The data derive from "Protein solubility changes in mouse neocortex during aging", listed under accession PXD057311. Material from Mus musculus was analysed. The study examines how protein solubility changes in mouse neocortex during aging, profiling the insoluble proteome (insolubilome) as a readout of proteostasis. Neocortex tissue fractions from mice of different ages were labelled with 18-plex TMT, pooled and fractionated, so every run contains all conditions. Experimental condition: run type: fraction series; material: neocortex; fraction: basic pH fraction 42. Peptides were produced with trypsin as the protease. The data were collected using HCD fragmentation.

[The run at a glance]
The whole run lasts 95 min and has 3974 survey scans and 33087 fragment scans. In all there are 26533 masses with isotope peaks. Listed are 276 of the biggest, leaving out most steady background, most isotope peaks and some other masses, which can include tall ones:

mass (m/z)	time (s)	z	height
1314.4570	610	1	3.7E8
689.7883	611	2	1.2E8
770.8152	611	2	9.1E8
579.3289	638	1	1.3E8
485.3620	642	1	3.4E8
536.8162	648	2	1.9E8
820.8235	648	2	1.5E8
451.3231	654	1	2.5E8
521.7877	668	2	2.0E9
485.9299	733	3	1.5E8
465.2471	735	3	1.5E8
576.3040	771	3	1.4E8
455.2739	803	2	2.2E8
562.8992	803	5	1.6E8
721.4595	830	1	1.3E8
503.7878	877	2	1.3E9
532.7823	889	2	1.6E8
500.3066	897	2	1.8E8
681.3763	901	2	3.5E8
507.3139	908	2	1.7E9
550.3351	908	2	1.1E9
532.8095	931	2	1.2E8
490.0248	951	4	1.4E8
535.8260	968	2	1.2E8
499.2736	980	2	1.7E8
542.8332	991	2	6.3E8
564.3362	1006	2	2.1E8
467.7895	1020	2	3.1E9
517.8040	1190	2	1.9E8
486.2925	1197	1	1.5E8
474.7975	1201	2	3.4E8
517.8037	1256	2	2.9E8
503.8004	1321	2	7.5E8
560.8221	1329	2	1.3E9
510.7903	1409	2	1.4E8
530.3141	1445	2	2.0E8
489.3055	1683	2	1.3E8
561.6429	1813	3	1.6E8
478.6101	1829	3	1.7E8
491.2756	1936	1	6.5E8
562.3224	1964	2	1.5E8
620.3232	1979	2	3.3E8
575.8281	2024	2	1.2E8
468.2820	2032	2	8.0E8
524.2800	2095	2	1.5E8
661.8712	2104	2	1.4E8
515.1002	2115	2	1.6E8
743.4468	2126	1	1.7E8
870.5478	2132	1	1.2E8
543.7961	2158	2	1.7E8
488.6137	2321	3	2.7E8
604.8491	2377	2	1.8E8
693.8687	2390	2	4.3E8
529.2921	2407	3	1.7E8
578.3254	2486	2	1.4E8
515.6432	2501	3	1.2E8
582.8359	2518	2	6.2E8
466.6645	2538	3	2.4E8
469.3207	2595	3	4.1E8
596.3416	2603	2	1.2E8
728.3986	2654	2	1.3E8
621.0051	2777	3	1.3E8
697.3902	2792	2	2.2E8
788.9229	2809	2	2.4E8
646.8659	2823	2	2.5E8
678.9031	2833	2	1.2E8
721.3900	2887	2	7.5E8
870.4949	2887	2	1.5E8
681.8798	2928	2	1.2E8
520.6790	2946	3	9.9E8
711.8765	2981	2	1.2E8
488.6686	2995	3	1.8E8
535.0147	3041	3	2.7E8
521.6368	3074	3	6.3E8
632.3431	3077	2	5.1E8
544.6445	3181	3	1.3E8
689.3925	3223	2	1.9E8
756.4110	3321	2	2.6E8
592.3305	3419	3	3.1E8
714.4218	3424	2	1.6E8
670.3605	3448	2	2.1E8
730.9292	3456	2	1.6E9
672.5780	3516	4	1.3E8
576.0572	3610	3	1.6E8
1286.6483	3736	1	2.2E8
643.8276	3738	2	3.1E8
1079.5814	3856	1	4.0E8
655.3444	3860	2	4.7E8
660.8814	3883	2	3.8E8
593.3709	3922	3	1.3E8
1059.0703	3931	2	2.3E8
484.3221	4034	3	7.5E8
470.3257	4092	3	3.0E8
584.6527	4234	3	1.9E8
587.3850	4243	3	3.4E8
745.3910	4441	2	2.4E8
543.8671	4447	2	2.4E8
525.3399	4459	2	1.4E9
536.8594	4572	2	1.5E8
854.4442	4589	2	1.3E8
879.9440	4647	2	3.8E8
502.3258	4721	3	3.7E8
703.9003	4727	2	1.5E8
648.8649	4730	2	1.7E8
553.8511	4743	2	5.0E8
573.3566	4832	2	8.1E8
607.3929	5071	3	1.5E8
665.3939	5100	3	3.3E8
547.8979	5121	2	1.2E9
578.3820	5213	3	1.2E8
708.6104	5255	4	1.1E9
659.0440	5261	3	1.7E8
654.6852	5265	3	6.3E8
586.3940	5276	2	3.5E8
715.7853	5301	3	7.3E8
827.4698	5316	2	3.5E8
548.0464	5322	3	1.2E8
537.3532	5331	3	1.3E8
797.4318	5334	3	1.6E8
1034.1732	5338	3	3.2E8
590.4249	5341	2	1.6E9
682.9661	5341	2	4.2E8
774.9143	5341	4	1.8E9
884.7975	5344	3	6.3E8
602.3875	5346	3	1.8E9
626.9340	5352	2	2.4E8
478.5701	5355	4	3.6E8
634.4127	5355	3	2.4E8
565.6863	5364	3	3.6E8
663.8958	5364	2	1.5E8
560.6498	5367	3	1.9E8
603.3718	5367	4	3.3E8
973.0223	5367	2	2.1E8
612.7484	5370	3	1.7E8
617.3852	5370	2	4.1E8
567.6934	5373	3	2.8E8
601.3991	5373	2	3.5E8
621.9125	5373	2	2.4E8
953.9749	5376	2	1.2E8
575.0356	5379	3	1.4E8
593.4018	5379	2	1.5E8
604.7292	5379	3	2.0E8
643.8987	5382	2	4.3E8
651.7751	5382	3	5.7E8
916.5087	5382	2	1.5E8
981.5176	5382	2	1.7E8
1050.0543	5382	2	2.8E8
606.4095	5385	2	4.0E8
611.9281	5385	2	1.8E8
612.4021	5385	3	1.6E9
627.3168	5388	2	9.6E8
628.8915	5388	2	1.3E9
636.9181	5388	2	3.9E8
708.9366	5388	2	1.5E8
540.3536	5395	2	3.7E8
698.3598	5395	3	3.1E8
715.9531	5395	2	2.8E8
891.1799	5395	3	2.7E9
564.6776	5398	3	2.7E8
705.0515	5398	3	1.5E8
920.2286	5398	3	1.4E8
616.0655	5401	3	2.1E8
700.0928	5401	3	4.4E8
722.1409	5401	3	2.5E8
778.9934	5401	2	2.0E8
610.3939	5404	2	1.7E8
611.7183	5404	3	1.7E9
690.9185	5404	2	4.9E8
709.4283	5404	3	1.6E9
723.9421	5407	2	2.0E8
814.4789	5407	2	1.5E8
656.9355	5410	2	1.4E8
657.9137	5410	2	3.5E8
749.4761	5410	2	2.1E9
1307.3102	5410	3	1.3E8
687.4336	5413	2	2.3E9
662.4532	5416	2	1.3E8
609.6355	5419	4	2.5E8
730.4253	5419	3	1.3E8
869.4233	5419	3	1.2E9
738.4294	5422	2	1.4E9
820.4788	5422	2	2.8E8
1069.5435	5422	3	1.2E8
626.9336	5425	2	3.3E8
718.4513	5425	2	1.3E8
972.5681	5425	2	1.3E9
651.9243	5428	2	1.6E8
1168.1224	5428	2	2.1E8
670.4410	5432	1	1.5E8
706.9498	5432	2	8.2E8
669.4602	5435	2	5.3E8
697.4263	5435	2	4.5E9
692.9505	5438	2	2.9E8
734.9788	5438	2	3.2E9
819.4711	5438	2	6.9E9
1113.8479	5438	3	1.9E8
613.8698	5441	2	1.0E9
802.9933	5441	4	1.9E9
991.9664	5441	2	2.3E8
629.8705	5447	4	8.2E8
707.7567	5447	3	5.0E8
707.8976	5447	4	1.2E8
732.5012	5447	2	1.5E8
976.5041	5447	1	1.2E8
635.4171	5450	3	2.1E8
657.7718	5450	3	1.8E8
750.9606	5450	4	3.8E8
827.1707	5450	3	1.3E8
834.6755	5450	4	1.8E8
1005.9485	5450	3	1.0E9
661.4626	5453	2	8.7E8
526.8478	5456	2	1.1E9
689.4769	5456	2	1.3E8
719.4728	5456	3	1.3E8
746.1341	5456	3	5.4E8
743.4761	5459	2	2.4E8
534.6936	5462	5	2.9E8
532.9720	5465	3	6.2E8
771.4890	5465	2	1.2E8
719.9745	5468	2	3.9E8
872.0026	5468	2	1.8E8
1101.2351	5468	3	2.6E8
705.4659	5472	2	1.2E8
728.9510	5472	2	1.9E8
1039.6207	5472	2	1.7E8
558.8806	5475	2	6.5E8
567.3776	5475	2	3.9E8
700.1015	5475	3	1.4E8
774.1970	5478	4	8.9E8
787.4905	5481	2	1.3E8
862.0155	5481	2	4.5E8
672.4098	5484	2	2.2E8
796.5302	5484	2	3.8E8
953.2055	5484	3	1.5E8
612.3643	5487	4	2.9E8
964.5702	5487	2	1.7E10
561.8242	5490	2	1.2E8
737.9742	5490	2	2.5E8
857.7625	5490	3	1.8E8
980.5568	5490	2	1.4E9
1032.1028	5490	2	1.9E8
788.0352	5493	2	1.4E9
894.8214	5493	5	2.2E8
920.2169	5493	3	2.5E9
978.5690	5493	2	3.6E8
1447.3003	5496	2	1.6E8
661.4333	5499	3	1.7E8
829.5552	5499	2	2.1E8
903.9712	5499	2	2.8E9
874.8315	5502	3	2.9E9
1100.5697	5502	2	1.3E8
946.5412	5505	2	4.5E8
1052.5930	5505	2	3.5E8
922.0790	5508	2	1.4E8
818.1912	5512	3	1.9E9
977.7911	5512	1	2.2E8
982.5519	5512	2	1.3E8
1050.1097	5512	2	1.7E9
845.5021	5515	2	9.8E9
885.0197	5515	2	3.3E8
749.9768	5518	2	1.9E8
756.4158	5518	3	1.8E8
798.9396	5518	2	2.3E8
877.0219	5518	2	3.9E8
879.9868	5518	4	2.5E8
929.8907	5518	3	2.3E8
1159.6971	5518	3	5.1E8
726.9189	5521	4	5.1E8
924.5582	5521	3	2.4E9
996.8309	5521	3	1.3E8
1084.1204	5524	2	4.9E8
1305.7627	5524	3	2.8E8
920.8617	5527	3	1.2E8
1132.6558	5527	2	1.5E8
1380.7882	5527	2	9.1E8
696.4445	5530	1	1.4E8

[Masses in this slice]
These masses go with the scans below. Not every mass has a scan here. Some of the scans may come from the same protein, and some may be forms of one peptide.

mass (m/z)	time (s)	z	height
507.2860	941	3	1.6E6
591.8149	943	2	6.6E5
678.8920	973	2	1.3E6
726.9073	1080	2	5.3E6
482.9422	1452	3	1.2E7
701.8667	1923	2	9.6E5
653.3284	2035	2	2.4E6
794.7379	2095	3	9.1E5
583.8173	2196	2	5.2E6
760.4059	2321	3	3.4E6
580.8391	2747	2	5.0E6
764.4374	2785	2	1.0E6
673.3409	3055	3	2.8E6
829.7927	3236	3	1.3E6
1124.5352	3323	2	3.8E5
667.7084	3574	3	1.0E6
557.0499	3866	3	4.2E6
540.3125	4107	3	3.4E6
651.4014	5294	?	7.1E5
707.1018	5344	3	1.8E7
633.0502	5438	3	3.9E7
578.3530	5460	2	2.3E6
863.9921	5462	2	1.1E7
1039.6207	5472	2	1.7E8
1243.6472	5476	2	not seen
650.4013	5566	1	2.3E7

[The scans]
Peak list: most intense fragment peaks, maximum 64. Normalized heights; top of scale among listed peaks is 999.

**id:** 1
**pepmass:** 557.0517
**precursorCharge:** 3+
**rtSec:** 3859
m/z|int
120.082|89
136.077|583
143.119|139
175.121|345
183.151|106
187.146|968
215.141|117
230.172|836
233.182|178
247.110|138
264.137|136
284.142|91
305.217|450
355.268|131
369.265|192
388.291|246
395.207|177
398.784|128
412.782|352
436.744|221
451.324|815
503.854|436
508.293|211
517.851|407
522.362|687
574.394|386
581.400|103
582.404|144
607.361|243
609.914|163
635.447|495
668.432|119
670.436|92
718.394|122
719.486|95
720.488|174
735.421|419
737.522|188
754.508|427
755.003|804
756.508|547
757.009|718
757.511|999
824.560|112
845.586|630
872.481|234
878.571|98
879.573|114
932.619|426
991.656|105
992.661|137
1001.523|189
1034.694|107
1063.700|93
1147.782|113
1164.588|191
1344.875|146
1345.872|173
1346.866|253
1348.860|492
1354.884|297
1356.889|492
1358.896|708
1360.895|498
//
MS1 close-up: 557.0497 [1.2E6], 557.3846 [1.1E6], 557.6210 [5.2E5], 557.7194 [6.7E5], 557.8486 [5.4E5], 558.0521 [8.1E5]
Marked peaks: 451.32 [y1] | 522.36 [y2] | 635.45 [y3] | 845.59 [y5] | 932.62 [y6] | 737.52 [b1] | 369.27 [b1²⁺] | 824.56 [b2] | 412.78 [b2²⁺] | 1034.69 [b4] | 517.85 [b4²⁺] | 1147.78 [b5] | 574.39 [b5²⁺] | 609.91 [b6²⁺] | 305.22 [tag ion]
Top candidate: (+304.21)-K(+304.21)SPLLAK(+304.21)
Probability correct: 99%

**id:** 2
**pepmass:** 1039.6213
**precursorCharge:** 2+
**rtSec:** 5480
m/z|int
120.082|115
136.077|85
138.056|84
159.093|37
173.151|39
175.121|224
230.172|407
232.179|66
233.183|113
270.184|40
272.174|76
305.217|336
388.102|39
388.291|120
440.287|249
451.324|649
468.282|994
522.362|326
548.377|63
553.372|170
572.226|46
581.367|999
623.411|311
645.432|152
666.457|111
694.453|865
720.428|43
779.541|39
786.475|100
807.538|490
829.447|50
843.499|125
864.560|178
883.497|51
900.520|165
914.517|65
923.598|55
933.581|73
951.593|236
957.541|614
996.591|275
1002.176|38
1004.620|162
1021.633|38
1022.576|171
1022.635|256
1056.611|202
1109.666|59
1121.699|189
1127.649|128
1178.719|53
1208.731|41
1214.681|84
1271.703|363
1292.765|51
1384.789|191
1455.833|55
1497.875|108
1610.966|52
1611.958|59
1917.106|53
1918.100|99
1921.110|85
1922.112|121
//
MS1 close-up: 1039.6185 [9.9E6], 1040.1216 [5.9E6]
Marked peaks: 451.32 [y1] | 522.36 [y2] | 623.41 [y3] | 786.48 [y4] | 843.50 [y5] | 900.52 [y6] | 957.54 [y7] | 1056.61 [y8] | 1127.65 [y9] | 1214.68 [y10] | 1271.70 [y11] | 1384.79 [y12] | 1497.88 [y13] | 1610.97 [y14] | 468.28 [b1] | 581.37 [b2] | 694.45 [b3] | 807.54 [b4] | 864.56 [b5] | 951.59 [b6] | 1022.64 [b7] | 1121.70 [b8] | 1178.72 [b9] | 1292.77 [b11] | 1455.83 [b12] | 883.50 [y6-NH3] | 933.58 [b6-H2O] | 1004.62 [b7-H2O] | 440.29 [a1] | 553.37 [a2] | 666.46 [a3] | 779.54 [a4] | 923.60 [a6] | 136.08 [Imm-Y] | 305.22 [tag ion] | 1611.96 [y14+i]
Top candidate: (+304.21)-YIILGSAVGGGYTAK(+304.21)
Probability correct: 99%

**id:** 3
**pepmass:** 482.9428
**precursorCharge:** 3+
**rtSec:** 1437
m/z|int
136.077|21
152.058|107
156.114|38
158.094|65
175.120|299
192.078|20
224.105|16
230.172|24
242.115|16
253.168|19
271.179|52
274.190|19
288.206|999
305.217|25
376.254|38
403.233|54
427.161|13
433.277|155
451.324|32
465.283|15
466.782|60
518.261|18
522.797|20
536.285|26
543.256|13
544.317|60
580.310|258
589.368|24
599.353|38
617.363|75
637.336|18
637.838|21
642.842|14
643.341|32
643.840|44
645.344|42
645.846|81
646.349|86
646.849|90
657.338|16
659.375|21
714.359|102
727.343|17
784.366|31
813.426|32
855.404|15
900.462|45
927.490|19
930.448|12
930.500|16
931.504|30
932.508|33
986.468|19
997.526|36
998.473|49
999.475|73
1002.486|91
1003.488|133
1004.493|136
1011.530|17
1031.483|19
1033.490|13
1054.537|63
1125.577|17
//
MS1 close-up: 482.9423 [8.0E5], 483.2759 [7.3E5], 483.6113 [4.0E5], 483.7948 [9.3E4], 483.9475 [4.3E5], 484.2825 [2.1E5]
Marked peaks: 175.12 [y1] | 288.21 [y2] | 403.23 [y3] | 518.26 [y4] | 536.29 [y10²⁺] | 376.25 [b1] | 433.28 [b2] | 617.36 [b4] | 465.28 [b7²⁺] | 522.80 [b8²⁺] | 580.31 [b9²⁺] | 158.09 [y1-NH3] | 271.18 [y2-NH3] | 657.34 [y5-NH3] | 714.36 [y6-NH3] | 813.43 [y7-NH3] | 900.46 [y8-NH3] | 1054.54 [y10-NH3] | 599.35 [b4-H2O] | 589.37 [a4] | 224.11 [int. GPS-H2O] | 242.12 [int. GPS] | 305.22 [tag ion]
Top candidate: (+304.21)-AGPSVGRDDIR
Probability correct: 99%

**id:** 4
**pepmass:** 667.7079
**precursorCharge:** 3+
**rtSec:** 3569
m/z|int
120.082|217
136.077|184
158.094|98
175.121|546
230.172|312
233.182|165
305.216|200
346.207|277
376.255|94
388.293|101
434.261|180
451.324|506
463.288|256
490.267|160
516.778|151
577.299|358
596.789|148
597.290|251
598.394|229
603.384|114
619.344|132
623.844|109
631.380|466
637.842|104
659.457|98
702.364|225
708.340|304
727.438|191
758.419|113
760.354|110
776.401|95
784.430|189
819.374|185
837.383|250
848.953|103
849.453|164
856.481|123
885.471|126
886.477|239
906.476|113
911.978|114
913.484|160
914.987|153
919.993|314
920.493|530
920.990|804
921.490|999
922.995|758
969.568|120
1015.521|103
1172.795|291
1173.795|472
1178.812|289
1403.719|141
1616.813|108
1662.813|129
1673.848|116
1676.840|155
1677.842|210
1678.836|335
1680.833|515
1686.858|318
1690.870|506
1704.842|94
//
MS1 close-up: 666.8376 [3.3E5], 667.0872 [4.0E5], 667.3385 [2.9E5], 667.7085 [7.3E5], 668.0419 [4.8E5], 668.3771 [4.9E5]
Marked peaks: 451.32 [y1] | 598.39 [y2] | 727.44 [y3] | 856.48 [y4] | 969.57 [y5] | 784.43 [y10²⁺] | 434.26 [b1] | 619.34 [b3] | 516.78 [b6²⁺] | 637.84 [b8²⁺] | 1403.72 [b9] | 702.36 [b9²⁺] | 758.42 [b4-NH3] | 886.48 [b5-NH3] | 1015.52 [b6-NH3] | 463.29 [a2] | 120.08 [Imm-F] | 305.22 [tag ion]
Top candidate: (+304.21)-EGQRQELEEFK(+304.21)
Probability correct: 99%

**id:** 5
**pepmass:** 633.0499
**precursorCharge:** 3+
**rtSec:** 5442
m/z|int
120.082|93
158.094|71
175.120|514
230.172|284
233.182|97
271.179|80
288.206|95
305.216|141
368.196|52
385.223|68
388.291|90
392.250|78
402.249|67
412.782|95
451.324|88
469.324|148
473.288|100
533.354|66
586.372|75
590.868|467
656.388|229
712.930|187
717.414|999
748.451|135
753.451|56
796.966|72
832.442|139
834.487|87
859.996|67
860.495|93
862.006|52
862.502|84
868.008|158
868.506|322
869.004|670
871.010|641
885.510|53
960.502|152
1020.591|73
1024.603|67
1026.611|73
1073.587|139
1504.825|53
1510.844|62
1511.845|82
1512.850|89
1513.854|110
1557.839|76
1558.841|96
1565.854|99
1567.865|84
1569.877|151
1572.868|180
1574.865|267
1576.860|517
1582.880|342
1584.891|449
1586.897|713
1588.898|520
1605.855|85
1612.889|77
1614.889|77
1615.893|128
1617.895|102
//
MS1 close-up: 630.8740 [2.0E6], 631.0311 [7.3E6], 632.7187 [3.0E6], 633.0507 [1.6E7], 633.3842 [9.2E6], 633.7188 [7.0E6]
Marked peaks: 175.12 [y1] | 288.21 [y2] | 402.25 [y3] | 473.29 [y4] | 586.37 [y5] | 717.41 [y6] | 832.44 [y7] | 960.50 [y8] | 1073.59 [y9] | 753.45 [y10²⁺] | 392.25 [b1] | 412.78 [b2²⁺] | 469.32 [b3²⁺] | 533.35 [b4²⁺] | 590.87 [b5²⁺] | 656.39 [b6²⁺] | 712.93 [b7²⁺] | 748.45 [b8²⁺] | 158.09 [y1-NH3] | 271.18 [y2-NH3] | 385.22 [y3-NH3] | 796.97 [b9-NH3²⁺] | 305.22 [tag ion]
Top candidate: (+304.21)-SK(+304.21)LQDMLANLR
Probability correct: 99%

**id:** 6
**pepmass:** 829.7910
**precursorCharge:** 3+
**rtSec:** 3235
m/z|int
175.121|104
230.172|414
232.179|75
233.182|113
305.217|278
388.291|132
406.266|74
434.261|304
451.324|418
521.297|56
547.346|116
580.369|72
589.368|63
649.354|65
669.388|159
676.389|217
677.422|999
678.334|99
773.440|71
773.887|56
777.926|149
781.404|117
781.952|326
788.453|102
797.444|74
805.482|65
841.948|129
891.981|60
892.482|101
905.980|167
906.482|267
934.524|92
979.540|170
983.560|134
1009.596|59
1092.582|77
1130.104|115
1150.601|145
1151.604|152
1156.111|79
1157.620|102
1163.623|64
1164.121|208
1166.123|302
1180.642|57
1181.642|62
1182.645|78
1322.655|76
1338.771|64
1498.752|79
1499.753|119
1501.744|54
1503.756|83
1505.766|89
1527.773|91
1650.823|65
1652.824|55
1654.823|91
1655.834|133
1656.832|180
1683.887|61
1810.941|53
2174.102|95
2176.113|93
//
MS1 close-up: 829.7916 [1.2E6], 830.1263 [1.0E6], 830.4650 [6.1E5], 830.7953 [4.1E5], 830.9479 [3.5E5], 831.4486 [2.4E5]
Marked peaks: 451.32 [y1] | 580.37 [y2] | 677.42 [y3] | 805.48 [y4] | 934.52 [y5] | 1150.60 [y7] | 1322.66 [y9] | 434.26 [b1] | 547.35 [b2] | 676.39 [b3] | 669.39 [b7²⁺] | 841.95 [b10²⁺] | 1810.94 [b11] | 905.98 [b11²⁺] | 788.45 [y4-NH3] | 406.27 [a1] | 305.22 [tag ion] | 906.48 [b11²⁺+i] | 1151.60 [y7+i]
Top candidate: (+304.21)-ELEGK(+304.21)GDSEEQPEK(+304.21)
Probability correct: 99%

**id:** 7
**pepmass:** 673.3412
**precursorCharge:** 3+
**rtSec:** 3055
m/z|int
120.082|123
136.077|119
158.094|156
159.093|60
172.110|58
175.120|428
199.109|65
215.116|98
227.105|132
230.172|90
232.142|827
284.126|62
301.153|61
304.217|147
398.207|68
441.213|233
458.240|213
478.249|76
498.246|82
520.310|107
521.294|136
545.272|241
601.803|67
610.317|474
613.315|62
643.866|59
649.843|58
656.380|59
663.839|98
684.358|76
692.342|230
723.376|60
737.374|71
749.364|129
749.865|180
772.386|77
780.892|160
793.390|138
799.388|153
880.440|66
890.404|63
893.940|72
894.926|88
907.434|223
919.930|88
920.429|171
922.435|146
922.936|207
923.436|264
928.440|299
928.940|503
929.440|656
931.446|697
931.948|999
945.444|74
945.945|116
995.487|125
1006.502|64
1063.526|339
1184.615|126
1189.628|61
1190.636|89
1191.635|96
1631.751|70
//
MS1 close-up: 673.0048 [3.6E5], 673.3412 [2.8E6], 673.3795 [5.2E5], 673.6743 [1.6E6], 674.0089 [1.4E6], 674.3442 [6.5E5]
Marked peaks: 175.12 [y1] | 232.14 [y2] | 458.24 [y4] | 545.27 [y5] | 692.34 [y6] | 793.39 [y7] | 907.43 [y8] | 1006.50 [y9] | 1063.53 [y10] | 610.32 [y11²⁺] | 749.36 [y13²⁺] | 521.29 [b2] | 684.36 [b3] | 799.39 [b4] | 478.25 [b5²⁺] | 613.32 [b8²⁺] | 663.84 [b9²⁺] | 737.37 [b10²⁺] | 780.89 [b11²⁺] | 893.94 [b13²⁺] | 158.09 [y1-NH3] | 215.12 [y2-NH3] | 441.21 [y4-NH3] | 890.40 [y8-NH3] | 601.80 [y11-NH3²⁺] | 995.49 [b6-NH3] | 498.25 [b6-NH3²⁺] | 199.11 [int. PE-CO] | 227.11 [int. PE] | 284.13 [int. PEG] | 120.08 [Imm-F] | 136.08 [Imm-Y] | 749.87 [y13²⁺+i]
Top candidate: (+304.21)-SEYDRGVNTFSPEGR
Probability correct: 99%

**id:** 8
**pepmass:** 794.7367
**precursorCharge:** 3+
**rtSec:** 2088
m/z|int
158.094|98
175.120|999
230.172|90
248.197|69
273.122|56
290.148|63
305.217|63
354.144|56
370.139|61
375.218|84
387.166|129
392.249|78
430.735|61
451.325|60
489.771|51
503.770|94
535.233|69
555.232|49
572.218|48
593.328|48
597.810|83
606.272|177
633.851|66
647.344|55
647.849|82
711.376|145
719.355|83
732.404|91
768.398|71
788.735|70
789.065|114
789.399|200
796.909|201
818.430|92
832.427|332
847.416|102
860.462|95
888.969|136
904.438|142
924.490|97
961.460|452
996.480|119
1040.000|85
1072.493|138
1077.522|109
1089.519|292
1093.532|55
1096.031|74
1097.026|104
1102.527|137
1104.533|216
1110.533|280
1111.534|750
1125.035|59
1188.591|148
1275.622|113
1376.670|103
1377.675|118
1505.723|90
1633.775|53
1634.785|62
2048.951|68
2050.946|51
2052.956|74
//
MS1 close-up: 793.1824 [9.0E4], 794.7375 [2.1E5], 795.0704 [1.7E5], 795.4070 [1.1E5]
Marked peaks: 175.12 [y1] | 290.15 [y2] | 535.23 [y4] | 606.27 [y5] | 719.36 [y6] | 847.42 [y8] | 904.44 [y9] | 961.46 [y10] | 1089.52 [y11] | 1188.59 [y12] | 1275.62 [y13] | 1376.67 [y14] | 1505.72 [y15] | 1633.78 [y16] | 392.25 [b1] | 593.33 [b4] | 375.22 [b5²⁺] | 503.77 [b7²⁺] | 597.81 [b9²⁺] | 647.34 [b10²⁺] | 711.38 [b11²⁺] | 768.40 [b13²⁺] | 796.91 [b14²⁺] | 832.43 [b15²⁺] | 888.97 [b16²⁺] | 924.49 [b17²⁺] | 158.09 [y1-NH3] | 273.12 [y2-NH3] | 387.17 [y3-NH3] | 1072.49 [y11-NH3] | 732.40 [b5-NH3] | 860.46 [b6-NH3] | 430.74 [b6-NH3²⁺] | 1096.03 [b20-NH3²⁺] | 788.74 [p-H2O³⁺] | 789.07 [p-NH3³⁺] | 305.22 [tag ion] | 647.85 [b10²⁺+i] | 789.40 [p-NH3³⁺+i] | 1377.68 [y14+i] | 1634.79 [y16+i]
Top candidate: (+304.21)-SGGSRQETSVQGGGALAMNDR
Probability correct: 99%

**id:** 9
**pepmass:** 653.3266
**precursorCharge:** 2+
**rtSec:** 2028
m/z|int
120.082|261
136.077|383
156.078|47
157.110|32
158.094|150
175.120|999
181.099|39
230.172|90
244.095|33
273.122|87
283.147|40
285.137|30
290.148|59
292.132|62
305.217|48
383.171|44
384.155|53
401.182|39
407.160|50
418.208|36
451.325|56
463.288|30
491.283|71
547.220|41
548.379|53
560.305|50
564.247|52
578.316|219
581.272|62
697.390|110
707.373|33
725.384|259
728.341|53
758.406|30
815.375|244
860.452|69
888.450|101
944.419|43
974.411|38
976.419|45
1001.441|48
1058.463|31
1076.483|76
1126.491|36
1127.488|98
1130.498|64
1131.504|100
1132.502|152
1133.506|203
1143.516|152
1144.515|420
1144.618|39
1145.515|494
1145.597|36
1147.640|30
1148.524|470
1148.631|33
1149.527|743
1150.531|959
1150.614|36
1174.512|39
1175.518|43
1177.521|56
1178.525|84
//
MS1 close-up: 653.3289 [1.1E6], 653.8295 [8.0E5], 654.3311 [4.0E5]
Marked peaks: 175.12 [y1] | 290.15 [y2] | 418.21 [y3] | 581.27 [y4] | 728.34 [y5] | 815.38 [y6] | 944.42 [y7] | 491.28 [b2] | 578.32 [b3] | 725.38 [b4] | 888.45 [b5] | 157.11 [y1-H2O] | 158.09 [y1-NH3] | 273.12 [y2-NH3] | 401.18 [y3-NH3] | 564.25 [y4-NH3] | 560.31 [b3-H2O] | 707.37 [b4-H2O] | 463.29 [a2] | 697.39 [a4] | 860.45 [a5] | 407.16 [int. YQD] | 120.08 [Imm-F] | 136.08 [Imm-Y] | 305.22 [tag ion]
Top candidate: (+304.21)-GESFYQDR
Probability correct: 99%

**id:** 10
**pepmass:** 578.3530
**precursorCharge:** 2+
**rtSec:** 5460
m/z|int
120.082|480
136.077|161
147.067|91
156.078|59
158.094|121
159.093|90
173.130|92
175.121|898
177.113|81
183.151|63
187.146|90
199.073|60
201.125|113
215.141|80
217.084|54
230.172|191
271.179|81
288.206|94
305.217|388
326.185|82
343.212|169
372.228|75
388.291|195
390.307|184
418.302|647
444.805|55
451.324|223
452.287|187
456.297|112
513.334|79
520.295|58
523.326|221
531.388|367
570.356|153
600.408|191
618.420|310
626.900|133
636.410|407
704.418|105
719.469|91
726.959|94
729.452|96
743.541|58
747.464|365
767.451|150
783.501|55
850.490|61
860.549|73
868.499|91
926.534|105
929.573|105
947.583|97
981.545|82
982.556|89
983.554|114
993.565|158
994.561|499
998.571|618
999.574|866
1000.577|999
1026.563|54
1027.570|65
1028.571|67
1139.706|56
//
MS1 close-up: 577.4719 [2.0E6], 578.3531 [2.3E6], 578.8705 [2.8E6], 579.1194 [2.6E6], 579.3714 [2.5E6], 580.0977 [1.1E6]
Marked peaks: 175.12 [y1] | 288.21 [y2] | 520.30 [y4] | 704.42 [y6] | 452.29 [b1] | 523.33 [b2] | 636.41 [b3] | 767.45 [b4] | 868.50 [b5] | 158.09 [y1-NH3] | 271.18 [y2-NH3] | 372.23 [y3-NH3] | 850.49 [b5-H2O] | 120.08 [Imm-F] | 305.22 [tag ion]
Top candidate: (+304.21)-FALMTLR
Probability correct: 99%

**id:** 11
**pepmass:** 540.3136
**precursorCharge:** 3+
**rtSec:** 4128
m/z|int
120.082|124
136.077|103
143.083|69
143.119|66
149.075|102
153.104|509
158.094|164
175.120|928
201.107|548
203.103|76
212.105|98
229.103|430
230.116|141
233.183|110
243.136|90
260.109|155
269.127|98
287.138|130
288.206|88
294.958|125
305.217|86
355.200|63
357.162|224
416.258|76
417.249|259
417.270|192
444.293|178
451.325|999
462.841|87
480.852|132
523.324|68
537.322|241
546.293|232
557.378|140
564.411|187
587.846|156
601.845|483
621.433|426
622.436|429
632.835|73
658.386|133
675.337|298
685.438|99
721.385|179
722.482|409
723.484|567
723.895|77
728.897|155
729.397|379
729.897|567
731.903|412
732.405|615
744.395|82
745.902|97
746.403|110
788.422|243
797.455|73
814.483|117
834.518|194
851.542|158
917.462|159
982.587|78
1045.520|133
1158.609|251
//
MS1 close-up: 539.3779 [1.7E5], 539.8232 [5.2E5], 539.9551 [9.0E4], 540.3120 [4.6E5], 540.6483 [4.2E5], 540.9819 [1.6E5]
Marked peaks: 175.12 [y1] | 417.25 [y3] | 546.29 [y4] | 675.34 [y5] | 788.42 [y6] | 917.46 [y7] | 1045.52 [y8] | 1158.61 [y9] | 416.26 [b4²⁺] | 537.32 [b6²⁺] | 601.85 [b7²⁺] | 658.39 [b8²⁺] | 158.09 [y1-NH3] | 287.14 [y2-NH3] | 557.38 [b2-NH3] | 685.44 [b3-NH3] | 814.48 [b4-NH3] | 305.22 [tag ion]
Top candidate: (+304.21)-RLQEIEELER
Probability correct: 99%

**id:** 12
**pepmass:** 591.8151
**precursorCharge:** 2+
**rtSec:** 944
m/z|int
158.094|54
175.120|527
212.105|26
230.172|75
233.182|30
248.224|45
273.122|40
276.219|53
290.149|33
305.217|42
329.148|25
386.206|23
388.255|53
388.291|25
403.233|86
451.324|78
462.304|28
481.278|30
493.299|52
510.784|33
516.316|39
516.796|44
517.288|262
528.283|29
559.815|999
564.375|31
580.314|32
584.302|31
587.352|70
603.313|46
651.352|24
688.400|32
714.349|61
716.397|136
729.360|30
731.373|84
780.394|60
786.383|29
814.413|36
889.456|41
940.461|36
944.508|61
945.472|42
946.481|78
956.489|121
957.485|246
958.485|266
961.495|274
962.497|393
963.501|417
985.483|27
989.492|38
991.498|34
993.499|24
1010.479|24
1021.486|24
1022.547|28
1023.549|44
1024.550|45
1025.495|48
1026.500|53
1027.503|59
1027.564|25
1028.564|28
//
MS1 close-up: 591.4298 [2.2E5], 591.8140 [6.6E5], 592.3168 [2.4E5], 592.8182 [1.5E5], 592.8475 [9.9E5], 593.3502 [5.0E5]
Marked peaks: 175.12 [y1] | 290.15 [y2] | 403.23 [y3] | 603.31 [y5] | 731.37 [y6] | 580.31 [b2] | 651.35 [b3] | 780.39 [b4] | 158.09 [y1-NH3] | 273.12 [y2-NH3] | 386.21 [y3-NH3] | 714.35 [y6-NH3] | 516.32 [b2-CH4SO] | 587.35 [b3-CH4SO] | 716.40 [b4-CH4SO] | 944.51 [b6-CH4SO] | 559.82 [p-CH4SO²⁺] | 305.22 [tag ion]
Top candidate: (+304.21)-M(+15.99)QAEIDR
Probability correct: 99%

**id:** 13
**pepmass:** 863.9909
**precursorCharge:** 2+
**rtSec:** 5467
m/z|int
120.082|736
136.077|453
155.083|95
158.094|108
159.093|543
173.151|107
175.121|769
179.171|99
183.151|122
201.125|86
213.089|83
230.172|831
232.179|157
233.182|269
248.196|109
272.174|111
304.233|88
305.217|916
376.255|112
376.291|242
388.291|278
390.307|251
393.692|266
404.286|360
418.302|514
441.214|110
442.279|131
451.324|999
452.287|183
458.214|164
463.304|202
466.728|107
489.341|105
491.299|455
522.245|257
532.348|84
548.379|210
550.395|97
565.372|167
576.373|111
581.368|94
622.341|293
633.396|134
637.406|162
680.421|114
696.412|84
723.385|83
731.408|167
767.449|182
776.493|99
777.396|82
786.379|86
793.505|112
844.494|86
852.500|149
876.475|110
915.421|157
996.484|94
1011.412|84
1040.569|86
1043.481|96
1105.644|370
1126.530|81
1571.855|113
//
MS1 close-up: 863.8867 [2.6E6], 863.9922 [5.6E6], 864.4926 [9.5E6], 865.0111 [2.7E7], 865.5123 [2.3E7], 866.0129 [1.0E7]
Marked peaks: 451.32 [y1] | 637.41 [y2] | 852.50 [y4] | 1105.64 [y7] | 491.30 [b1] | 622.34 [b2] | 463.30 [a1] | 159.09 [Imm-W] | 305.22 [tag ion]
Top candidate: (+304.21)-WMPGVSQWK(+304.21)
Probability correct: 99%

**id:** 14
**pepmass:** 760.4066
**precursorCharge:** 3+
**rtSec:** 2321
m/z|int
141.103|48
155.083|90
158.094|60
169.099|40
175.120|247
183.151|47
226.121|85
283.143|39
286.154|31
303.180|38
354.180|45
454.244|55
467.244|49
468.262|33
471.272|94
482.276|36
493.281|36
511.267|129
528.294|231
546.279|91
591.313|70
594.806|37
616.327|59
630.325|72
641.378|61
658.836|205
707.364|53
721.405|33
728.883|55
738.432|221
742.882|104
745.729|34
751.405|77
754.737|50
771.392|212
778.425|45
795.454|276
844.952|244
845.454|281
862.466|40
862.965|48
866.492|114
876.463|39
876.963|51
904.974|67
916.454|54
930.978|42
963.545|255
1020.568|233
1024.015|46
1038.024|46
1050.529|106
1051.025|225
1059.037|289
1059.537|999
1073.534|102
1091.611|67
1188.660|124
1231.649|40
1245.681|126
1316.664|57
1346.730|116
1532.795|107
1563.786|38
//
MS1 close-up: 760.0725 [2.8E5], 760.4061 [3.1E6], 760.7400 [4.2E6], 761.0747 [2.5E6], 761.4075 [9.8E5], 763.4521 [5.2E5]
Marked peaks: 175.12 [y1] | 303.18 [y3] | 471.27 [y5] | 528.29 [y6] | 641.38 [y7] | 738.43 [y8] | 795.45 [y9] | 866.49 [y10] | 963.55 [y11] | 482.28 [y11²⁺] | 1020.57 [y12] | 1091.61 [y13] | 1188.66 [y14] | 1245.68 [y15] | 1346.73 [y16] | 1532.80 [y18] | 844.95 [y19²⁺] | 930.98 [y21²⁺] | 591.31 [b3] | 467.24 [b6²⁺] | 546.28 [b8²⁺] | 594.81 [b9²⁺] | 630.33 [b10²⁺] | 1316.66 [b11] | 658.84 [b11²⁺] | 707.36 [b12²⁺] | 742.88 [b13²⁺] | 771.39 [b14²⁺] | 876.46 [b16²⁺] | 904.97 [b17²⁺] | 158.09 [y1-NH3] | 286.15 [y3-NH3] | 454.24 [y5-NH3] | 511.27 [y6-NH3] | 721.41 [y8-NH3] | 778.43 [y9-NH3] | 916.45 [b6-NH3] | 1073.53 [b8-H2O] | 754.74 [p-NH3³⁺] | 141.10 [int. PA-CO] | 155.08 [int. GP] | 169.10 [int. PA] | 226.12 [int. GPA] | 283.14 [int. GPAG] | 493.28 [int. PAGPIG] | 845.45 [y19²⁺+i] | 876.96 [b16²⁺+i]
Top candidate: (+304.21)-NGDRGETGPAGPAGPIGPAGAR
Probability correct: 99%

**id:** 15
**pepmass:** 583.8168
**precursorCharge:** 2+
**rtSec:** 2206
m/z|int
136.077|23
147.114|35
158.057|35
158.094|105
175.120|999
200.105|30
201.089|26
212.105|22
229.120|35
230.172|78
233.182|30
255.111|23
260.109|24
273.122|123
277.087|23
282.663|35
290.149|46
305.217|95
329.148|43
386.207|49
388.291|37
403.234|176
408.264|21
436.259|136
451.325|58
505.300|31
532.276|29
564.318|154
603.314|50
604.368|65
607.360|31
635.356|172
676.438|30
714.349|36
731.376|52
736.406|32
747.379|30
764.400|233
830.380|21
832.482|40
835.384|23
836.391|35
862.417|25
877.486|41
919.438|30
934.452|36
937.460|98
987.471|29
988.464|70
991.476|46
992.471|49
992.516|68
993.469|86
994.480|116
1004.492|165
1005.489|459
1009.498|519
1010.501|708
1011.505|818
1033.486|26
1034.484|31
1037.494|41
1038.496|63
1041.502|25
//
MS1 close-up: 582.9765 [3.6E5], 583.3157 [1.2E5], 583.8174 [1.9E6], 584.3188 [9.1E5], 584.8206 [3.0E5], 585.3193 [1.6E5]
Relative to scan 12, the neutral mass is about 16.00 Da lighter. Recurring here: that scan's y1, y2, y3, y5 and y6. Moved by the same mass: scan 12's b2 to 564.32, b3 to 635.36, b4 to 764.40.
Marked peaks: 175.12 [y1] | 290.15 [y2] | 403.23 [y3] | 532.28 [y4] | 603.31 [y5] | 731.38 [y6] | 436.26 [b1] | 564.32 [b2] | 635.36 [b3] | 764.40 [b4] | 877.49 [b5] | 992.52 [b6] | 158.09 [y1-NH3] | 273.12 [y2-NH3] | 386.21 [y3-NH3] | 714.35 [y6-NH3] | 747.38 [b4-NH3] | 408.26 [a1] | 607.36 [a3] | 736.41 [a4] | 329.15 [int. QAE] | 305.22 [tag ion]
Top candidate: (+304.21)-MQAEIDR
Probability correct: 99%

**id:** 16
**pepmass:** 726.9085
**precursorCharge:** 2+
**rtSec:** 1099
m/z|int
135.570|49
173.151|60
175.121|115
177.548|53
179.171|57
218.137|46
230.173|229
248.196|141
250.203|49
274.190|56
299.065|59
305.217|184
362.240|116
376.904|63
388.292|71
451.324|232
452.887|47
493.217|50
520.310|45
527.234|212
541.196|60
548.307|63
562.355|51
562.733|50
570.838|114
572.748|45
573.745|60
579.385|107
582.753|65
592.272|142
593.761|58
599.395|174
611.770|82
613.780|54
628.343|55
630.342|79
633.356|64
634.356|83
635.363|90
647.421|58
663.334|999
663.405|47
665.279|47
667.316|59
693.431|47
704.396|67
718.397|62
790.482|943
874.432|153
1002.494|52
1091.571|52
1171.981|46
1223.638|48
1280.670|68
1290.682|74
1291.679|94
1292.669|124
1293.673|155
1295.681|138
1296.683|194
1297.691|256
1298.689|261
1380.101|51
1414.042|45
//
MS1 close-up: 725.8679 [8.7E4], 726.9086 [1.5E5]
Marked peaks: 451.32 [y1] | 579.39 [y2] | 693.43 [y3] | 790.48 [y4] | 1091.57 [y7] | 362.24 [b1] | 548.31 [b3] | 663.33 [b4] | 874.43 [b6] | 1002.49 [b7] | 562.36 [y2-NH3] | 520.31 [a3] | 718.40 [p-NH3²⁺] | 305.22 [tag ion]
Top candidate: (+304.21)-GGEDPNQK(+304.21)
Probability correct: 99%

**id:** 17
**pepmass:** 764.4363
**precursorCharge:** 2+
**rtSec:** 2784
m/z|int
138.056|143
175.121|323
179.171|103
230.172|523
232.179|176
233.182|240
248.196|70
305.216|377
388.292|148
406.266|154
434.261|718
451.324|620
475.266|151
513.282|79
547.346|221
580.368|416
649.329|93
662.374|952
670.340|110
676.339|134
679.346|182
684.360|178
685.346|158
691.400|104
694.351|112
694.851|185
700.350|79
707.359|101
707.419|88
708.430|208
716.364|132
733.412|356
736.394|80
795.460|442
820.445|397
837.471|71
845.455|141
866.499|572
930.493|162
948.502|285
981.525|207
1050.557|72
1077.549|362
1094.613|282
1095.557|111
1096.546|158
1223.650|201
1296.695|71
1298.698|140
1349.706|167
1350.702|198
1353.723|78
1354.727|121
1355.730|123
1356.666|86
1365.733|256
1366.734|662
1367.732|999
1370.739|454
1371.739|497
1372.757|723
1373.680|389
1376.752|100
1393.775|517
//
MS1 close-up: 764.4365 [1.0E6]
Marked peaks: 451.32 [y1] | 580.37 [y2] | 708.43 [y3] | 795.46 [y4] | 866.50 [y5] | 981.53 [y6] | 1094.61 [y7] | 434.26 [b1] | 547.35 [b2] | 662.37 [b3] | 733.41 [b4] | 820.45 [b5] | 948.50 [b6] | 1077.55 [b7] | 691.40 [y3-NH3] | 930.49 [b6-H2O] | 406.27 [a1] | 305.22 [tag ion]
Top candidate: (+304.21)-ELDASQEK(+304.21)
Probability correct: 99%

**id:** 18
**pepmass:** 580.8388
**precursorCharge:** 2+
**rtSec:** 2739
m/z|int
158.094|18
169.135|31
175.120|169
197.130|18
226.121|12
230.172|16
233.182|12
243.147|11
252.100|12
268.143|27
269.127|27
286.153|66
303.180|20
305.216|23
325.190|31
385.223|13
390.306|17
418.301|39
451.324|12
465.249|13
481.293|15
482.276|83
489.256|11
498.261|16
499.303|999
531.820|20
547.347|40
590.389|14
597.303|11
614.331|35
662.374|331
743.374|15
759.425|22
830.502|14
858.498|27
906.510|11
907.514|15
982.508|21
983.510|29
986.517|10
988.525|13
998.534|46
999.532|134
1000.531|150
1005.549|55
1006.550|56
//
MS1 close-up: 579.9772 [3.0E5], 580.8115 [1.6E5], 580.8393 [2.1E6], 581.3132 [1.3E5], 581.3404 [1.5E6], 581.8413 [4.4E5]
Marked peaks: 175.12 [y1] | 303.18 [y2] | 499.30 [y4] | 614.33 [y5] | 743.37 [y6] | 418.30 [b1] | 547.35 [b2] | 662.37 [b3] | 759.43 [b4] | 858.50 [b5] | 158.09 [y1-NH3] | 286.15 [y2-NH3] | 385.22 [y3-NH3] | 481.29 [y4-H2O] | 482.28 [y4-NH3] | 597.30 [y5-NH3] | 390.31 [a1] | 830.50 [a5] | 169.14 [int. PV-CO] | 197.13 [int. PV] | 325.19 [int. PVQ] | 305.22 [tag ion]
Top candidate: (+304.21)-LEDPVQR
Probability correct: 99%

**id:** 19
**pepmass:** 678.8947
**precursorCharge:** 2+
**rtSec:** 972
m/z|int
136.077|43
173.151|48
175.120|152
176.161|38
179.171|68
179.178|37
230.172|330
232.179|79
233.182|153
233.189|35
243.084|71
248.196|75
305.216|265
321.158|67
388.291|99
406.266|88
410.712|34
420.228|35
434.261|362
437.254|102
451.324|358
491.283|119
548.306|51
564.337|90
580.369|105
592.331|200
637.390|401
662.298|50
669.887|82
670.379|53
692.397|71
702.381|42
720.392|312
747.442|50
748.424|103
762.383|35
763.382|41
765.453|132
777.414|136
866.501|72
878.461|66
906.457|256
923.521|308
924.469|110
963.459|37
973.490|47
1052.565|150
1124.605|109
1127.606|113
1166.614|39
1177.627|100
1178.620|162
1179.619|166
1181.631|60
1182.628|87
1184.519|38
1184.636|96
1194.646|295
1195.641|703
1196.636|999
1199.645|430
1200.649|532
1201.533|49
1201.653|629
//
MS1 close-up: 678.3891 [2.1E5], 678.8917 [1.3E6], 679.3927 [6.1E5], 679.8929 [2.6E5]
Marked peaks: 451.32 [y1] | 580.37 [y2] | 637.39 [y3] | 765.45 [y4] | 866.50 [y5] | 923.52 [y6] | 434.26 [b1] | 491.28 [b2] | 592.33 [b3] | 720.39 [b4] | 777.41 [b5] | 906.46 [b6] | 747.44 [y4-H2O] | 748.42 [y4-NH3] | 702.38 [b4-H2O] | 406.27 [a1] | 564.34 [a3] | 692.40 [a4] | 878.46 [a6] | 669.89 [p-H2O²⁺] | 670.38 [p-NH3²⁺] | 305.22 [tag ion]
Top candidate: (+304.21)-EGTQGEK(+304.21)
Probability correct: 90%

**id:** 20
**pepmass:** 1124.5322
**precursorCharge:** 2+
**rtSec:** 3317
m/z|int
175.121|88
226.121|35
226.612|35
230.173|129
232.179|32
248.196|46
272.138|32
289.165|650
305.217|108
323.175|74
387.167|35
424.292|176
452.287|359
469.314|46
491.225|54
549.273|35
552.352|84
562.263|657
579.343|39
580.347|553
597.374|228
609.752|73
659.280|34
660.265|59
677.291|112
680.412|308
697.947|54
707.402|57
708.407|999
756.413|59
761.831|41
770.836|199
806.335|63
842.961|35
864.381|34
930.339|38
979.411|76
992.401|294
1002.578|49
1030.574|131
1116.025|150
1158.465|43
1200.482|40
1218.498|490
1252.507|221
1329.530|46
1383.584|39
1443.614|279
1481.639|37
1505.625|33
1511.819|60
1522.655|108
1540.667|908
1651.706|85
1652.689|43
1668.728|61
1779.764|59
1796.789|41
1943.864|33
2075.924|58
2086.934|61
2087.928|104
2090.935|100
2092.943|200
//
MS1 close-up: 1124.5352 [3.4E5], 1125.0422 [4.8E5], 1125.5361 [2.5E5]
Marked peaks: 175.12 [y1] | 289.17 [y3] | 491.23 [y5] | 562.26 [y6] | 677.29 [y7] | 806.34 [y8] | 992.40 [y10] | 1218.50 [y12] | 609.75 [y12²⁺] | 1443.61 [y14] | 1540.67 [y15] | 770.84 [y15²⁺] | 1668.73 [y16] | 1796.79 [y17] | 452.29 [b1] | 580.35 [b2] | 708.41 [b3] | 1030.57 [b6] | 272.14 [y3-NH3] | 387.17 [y4-NH3] | 659.28 [y7-H2O] | 660.27 [y7-NH3] | 1200.48 [y12-H2O] | 1329.53 [y13-NH3] | 1522.66 [y15-H2O] | 761.83 [y15-H2O²⁺] | 1651.71 [y16-NH3] | 1779.76 [y17-NH3] | 424.29 [a1] | 552.35 [a2] | 680.41 [a3] | 1002.58 [a6] | 1116.03 [p-NH3²⁺] | 226.12 [int. QP] | 323.18 [int. QPP] | 549.27 [int. PPQPE] | 305.22 [tag ion]
Top candidate: (+304.21)-FQQPPQPEGEEDASDGGR
Probability correct: 99%

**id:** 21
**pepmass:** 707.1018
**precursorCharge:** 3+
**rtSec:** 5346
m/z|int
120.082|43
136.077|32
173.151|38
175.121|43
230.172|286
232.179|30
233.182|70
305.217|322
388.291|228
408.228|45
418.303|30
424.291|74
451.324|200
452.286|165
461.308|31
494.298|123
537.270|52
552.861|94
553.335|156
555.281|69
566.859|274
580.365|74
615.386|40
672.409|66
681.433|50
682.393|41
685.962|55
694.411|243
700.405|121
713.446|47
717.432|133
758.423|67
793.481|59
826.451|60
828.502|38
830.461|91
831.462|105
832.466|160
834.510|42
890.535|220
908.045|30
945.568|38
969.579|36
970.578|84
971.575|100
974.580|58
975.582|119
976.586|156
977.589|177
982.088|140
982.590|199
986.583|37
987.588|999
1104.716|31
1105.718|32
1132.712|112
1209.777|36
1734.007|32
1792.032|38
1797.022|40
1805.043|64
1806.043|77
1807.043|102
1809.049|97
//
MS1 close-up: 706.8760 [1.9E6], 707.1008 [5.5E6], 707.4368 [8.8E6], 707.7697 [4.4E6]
Marked peaks: 451.32 [y1] | 580.37 [y2] | 694.41 [y3] | 793.48 [y4] | 890.54 [y5] | 987.59 [y6] | 494.30 [y6²⁺] | 834.51 [y9²⁺] | 452.29 [b1] | 553.34 [b2] | 700.41 [b3] | 1132.71 [b4] | 566.86 [b4²⁺] | 615.39 [b5²⁺] | 713.45 [b7²⁺] | 969.58 [y6-H2O] | 682.39 [b3-H2O] | 424.29 [a1] | 672.41 [a3] | 1104.72 [a4] | 408.23 [int. PPVN] | 537.27 [int. PPVNE] | 681.43 [int. TFK(+304.21)] | 120.08 [Imm-F] | 305.22 [tag ion] | 1105.72 [a4+i]
Top candidate: (+304.21)-FTFK(+304.21)PPVNEK(+304.21)
Probability correct: 99%

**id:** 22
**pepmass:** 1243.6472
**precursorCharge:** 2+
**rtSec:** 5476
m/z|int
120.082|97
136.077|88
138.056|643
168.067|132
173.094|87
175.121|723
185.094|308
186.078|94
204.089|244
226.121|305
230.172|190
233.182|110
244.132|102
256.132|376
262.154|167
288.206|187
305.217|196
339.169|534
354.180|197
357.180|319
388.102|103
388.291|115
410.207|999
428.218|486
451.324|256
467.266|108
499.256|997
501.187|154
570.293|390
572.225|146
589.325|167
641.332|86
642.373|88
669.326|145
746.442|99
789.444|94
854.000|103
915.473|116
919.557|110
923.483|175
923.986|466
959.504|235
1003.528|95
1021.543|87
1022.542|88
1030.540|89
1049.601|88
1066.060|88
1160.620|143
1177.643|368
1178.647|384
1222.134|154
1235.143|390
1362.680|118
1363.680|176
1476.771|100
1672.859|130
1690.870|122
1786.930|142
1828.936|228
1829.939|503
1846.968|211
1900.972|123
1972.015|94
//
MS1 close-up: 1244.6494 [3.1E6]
Marked peaks: 175.12 [y1] | 919.56 [y7] | 1177.64 [y9] | 923.48 [y15²⁺] | 185.09 [b2] | 256.13 [b3] | 357.18 [b4] | 428.22 [b5] | 499.26 [b6] | 570.29 [b7] | 641.33 [b8] | 642.37 [y5-NH3] | 789.44 [y6-NH3] | 1160.62 [y9-NH3] | 1362.68 [y11-NH3] | 1828.94 [y15-NH3] | 339.17 [b4-H2O] | 410.21 [b5-H2O] | 1235.14 [p-NH3²⁺] | 173.09 [int. AT] | 226.12 [int. PQ] | 244.13 [int. AAT] | 354.18 [int. PQQ] | 467.27 [int. PQQL] | 669.33 [int. PQQLSD] | 120.08 [Imm-F] | 1178.65 [y9+i] | 1363.68 [y11-NH3+i]
Top candidate: (+42.01)-AAATAAAAPQQLSDEELFSQLRR
Probability correct: 90%

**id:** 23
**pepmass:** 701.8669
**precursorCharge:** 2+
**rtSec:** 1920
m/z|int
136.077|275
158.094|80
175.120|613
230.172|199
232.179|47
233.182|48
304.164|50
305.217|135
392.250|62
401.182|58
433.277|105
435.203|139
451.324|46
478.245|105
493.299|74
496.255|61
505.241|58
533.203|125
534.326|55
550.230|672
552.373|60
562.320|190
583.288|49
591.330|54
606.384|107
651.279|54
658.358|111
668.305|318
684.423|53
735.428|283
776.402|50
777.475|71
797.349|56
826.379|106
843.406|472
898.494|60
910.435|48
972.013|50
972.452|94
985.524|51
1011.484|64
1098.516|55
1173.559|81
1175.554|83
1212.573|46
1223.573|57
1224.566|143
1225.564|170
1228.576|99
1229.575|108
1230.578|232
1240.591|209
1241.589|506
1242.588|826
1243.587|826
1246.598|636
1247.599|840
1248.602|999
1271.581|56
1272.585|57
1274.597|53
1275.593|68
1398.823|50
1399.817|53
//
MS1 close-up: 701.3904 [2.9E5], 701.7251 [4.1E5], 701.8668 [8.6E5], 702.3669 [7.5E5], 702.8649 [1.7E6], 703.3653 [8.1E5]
Marked peaks: 175.12 [y1] | 304.16 [y2] | 505.24 [y4] | 668.31 [y5] | 797.35 [y6] | 910.44 [y7] | 1011.48 [y8] | 392.25 [b1] | 493.30 [b2] | 606.38 [b3] | 735.43 [b4] | 898.49 [b5] | 985.52 [b6] | 158.09 [y1-NH3] | 401.18 [y3-NH3] | 651.28 [y5-NH3] | 136.08 [Imm-Y] | 305.22 [tag ion]
Top candidate: (+304.21)-STLEYSNER
Probability correct: 99%
Probably co-isolated: (+304.21)-QEPYSTGYR, 2+, precursor 702.86. Ions: 496.26 [y4] | 562.32 [b2] | 583.29 [y5] | 843.41 [y7] | 972.45 [y8]

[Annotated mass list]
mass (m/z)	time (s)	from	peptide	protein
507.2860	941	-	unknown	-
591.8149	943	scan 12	(+304.21)-M(+15.99)QAEIDR	Cyp2j9
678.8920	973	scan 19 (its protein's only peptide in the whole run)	(+304.21)-EGTQGEK(+304.21)	Slc43a2 (rests on one peptide)
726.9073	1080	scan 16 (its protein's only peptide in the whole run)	(+304.21)-GGEDPNQK(+304.21)	Cul2 (rests on one peptide)
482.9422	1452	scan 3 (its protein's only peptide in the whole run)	(+304.21)-AGPSVGRDDIR	Selenoo (rests on one peptide)
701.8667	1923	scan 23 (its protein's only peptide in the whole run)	(+304.21)-STLEYSNER	Abcc8 (rests on one peptide)
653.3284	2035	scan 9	(+304.21)-GESFYQDR	Rars1
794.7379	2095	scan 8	(+304.21)-SGGSRQETSVQGGGALAMNDR	Lemd3
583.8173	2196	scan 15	(+304.21)-MQAEIDR	Cyp2j9
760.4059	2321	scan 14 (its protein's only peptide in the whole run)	(+304.21)-NGDRGETGPAGPAGPIGPAGAR	Col1a1 (rests on one peptide)
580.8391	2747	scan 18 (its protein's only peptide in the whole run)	(+304.21)-LEDPVQR	Skt (rests on one peptide)
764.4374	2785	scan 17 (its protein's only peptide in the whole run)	(+304.21)-ELDASQEK(+304.21)	Nav2 (rests on one peptide)
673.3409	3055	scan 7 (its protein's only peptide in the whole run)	(+304.21)-SEYDRGVNTFSPEGR	Psma5 (rests on one peptide)
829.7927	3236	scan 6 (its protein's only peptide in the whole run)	(+304.21)-ELEGK(+304.21)GDSEEQPEK(+304.21)	Arid1b (rests on one peptide)
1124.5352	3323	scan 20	(+304.21)-FQQPPQPEGEEDASDGGR	Nsun2
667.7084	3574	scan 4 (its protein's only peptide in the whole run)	(+304.21)-EGQRQELEEFK(+304.21)	Pet100 (rests on one peptide)
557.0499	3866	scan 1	(+304.21)-K(+304.21)SPLLAK(+304.21)	Nsun2
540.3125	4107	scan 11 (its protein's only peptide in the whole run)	(+304.21)-RLQEIEELER	Srpk2 (rests on one peptide)
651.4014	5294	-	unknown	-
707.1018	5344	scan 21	(+304.21)-FTFK(+304.21)PPVNEK(+304.21)	Cyp2j9
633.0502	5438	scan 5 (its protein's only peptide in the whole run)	(+304.21)-SK(+304.21)LQDMLANLR	Strn (rests on one peptide)
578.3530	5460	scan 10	(+304.21)-FALMTLR	Cyp2j9
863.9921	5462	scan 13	(+304.21)-WMPGVSQWK(+304.21)	Nsun2
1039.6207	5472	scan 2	(+304.21)-YIILGSAVGGGYTAK(+304.21)	Opa1
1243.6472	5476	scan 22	(+42.01)-AAATAAAAPQQLSDEELFSQLRR	Lemd3
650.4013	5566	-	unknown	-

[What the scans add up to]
- Scans 1, 13 and 20: 3 peptides of RNA cytosine C(5)-methyltransferase NSUN2 (Nsun2, Q1HFZ0). These scans cover residues 10-27, 138-144 and 357-365 of its 757 residues.
- Scans 8 and 22: 2 peptides of Inner nuclear membrane protein Man1 (Lemd3, Q9WU40). These scans cover residues 2-24 and 308-328 of its 921 residues.
- Scans 10, 12, 15 and 21: 3 peptides of unspecific monooxygenase (Cyp2j9, Q9CRQ9). These scans cover residues 167-173, 364-370 and 496-505 of its 529 residues.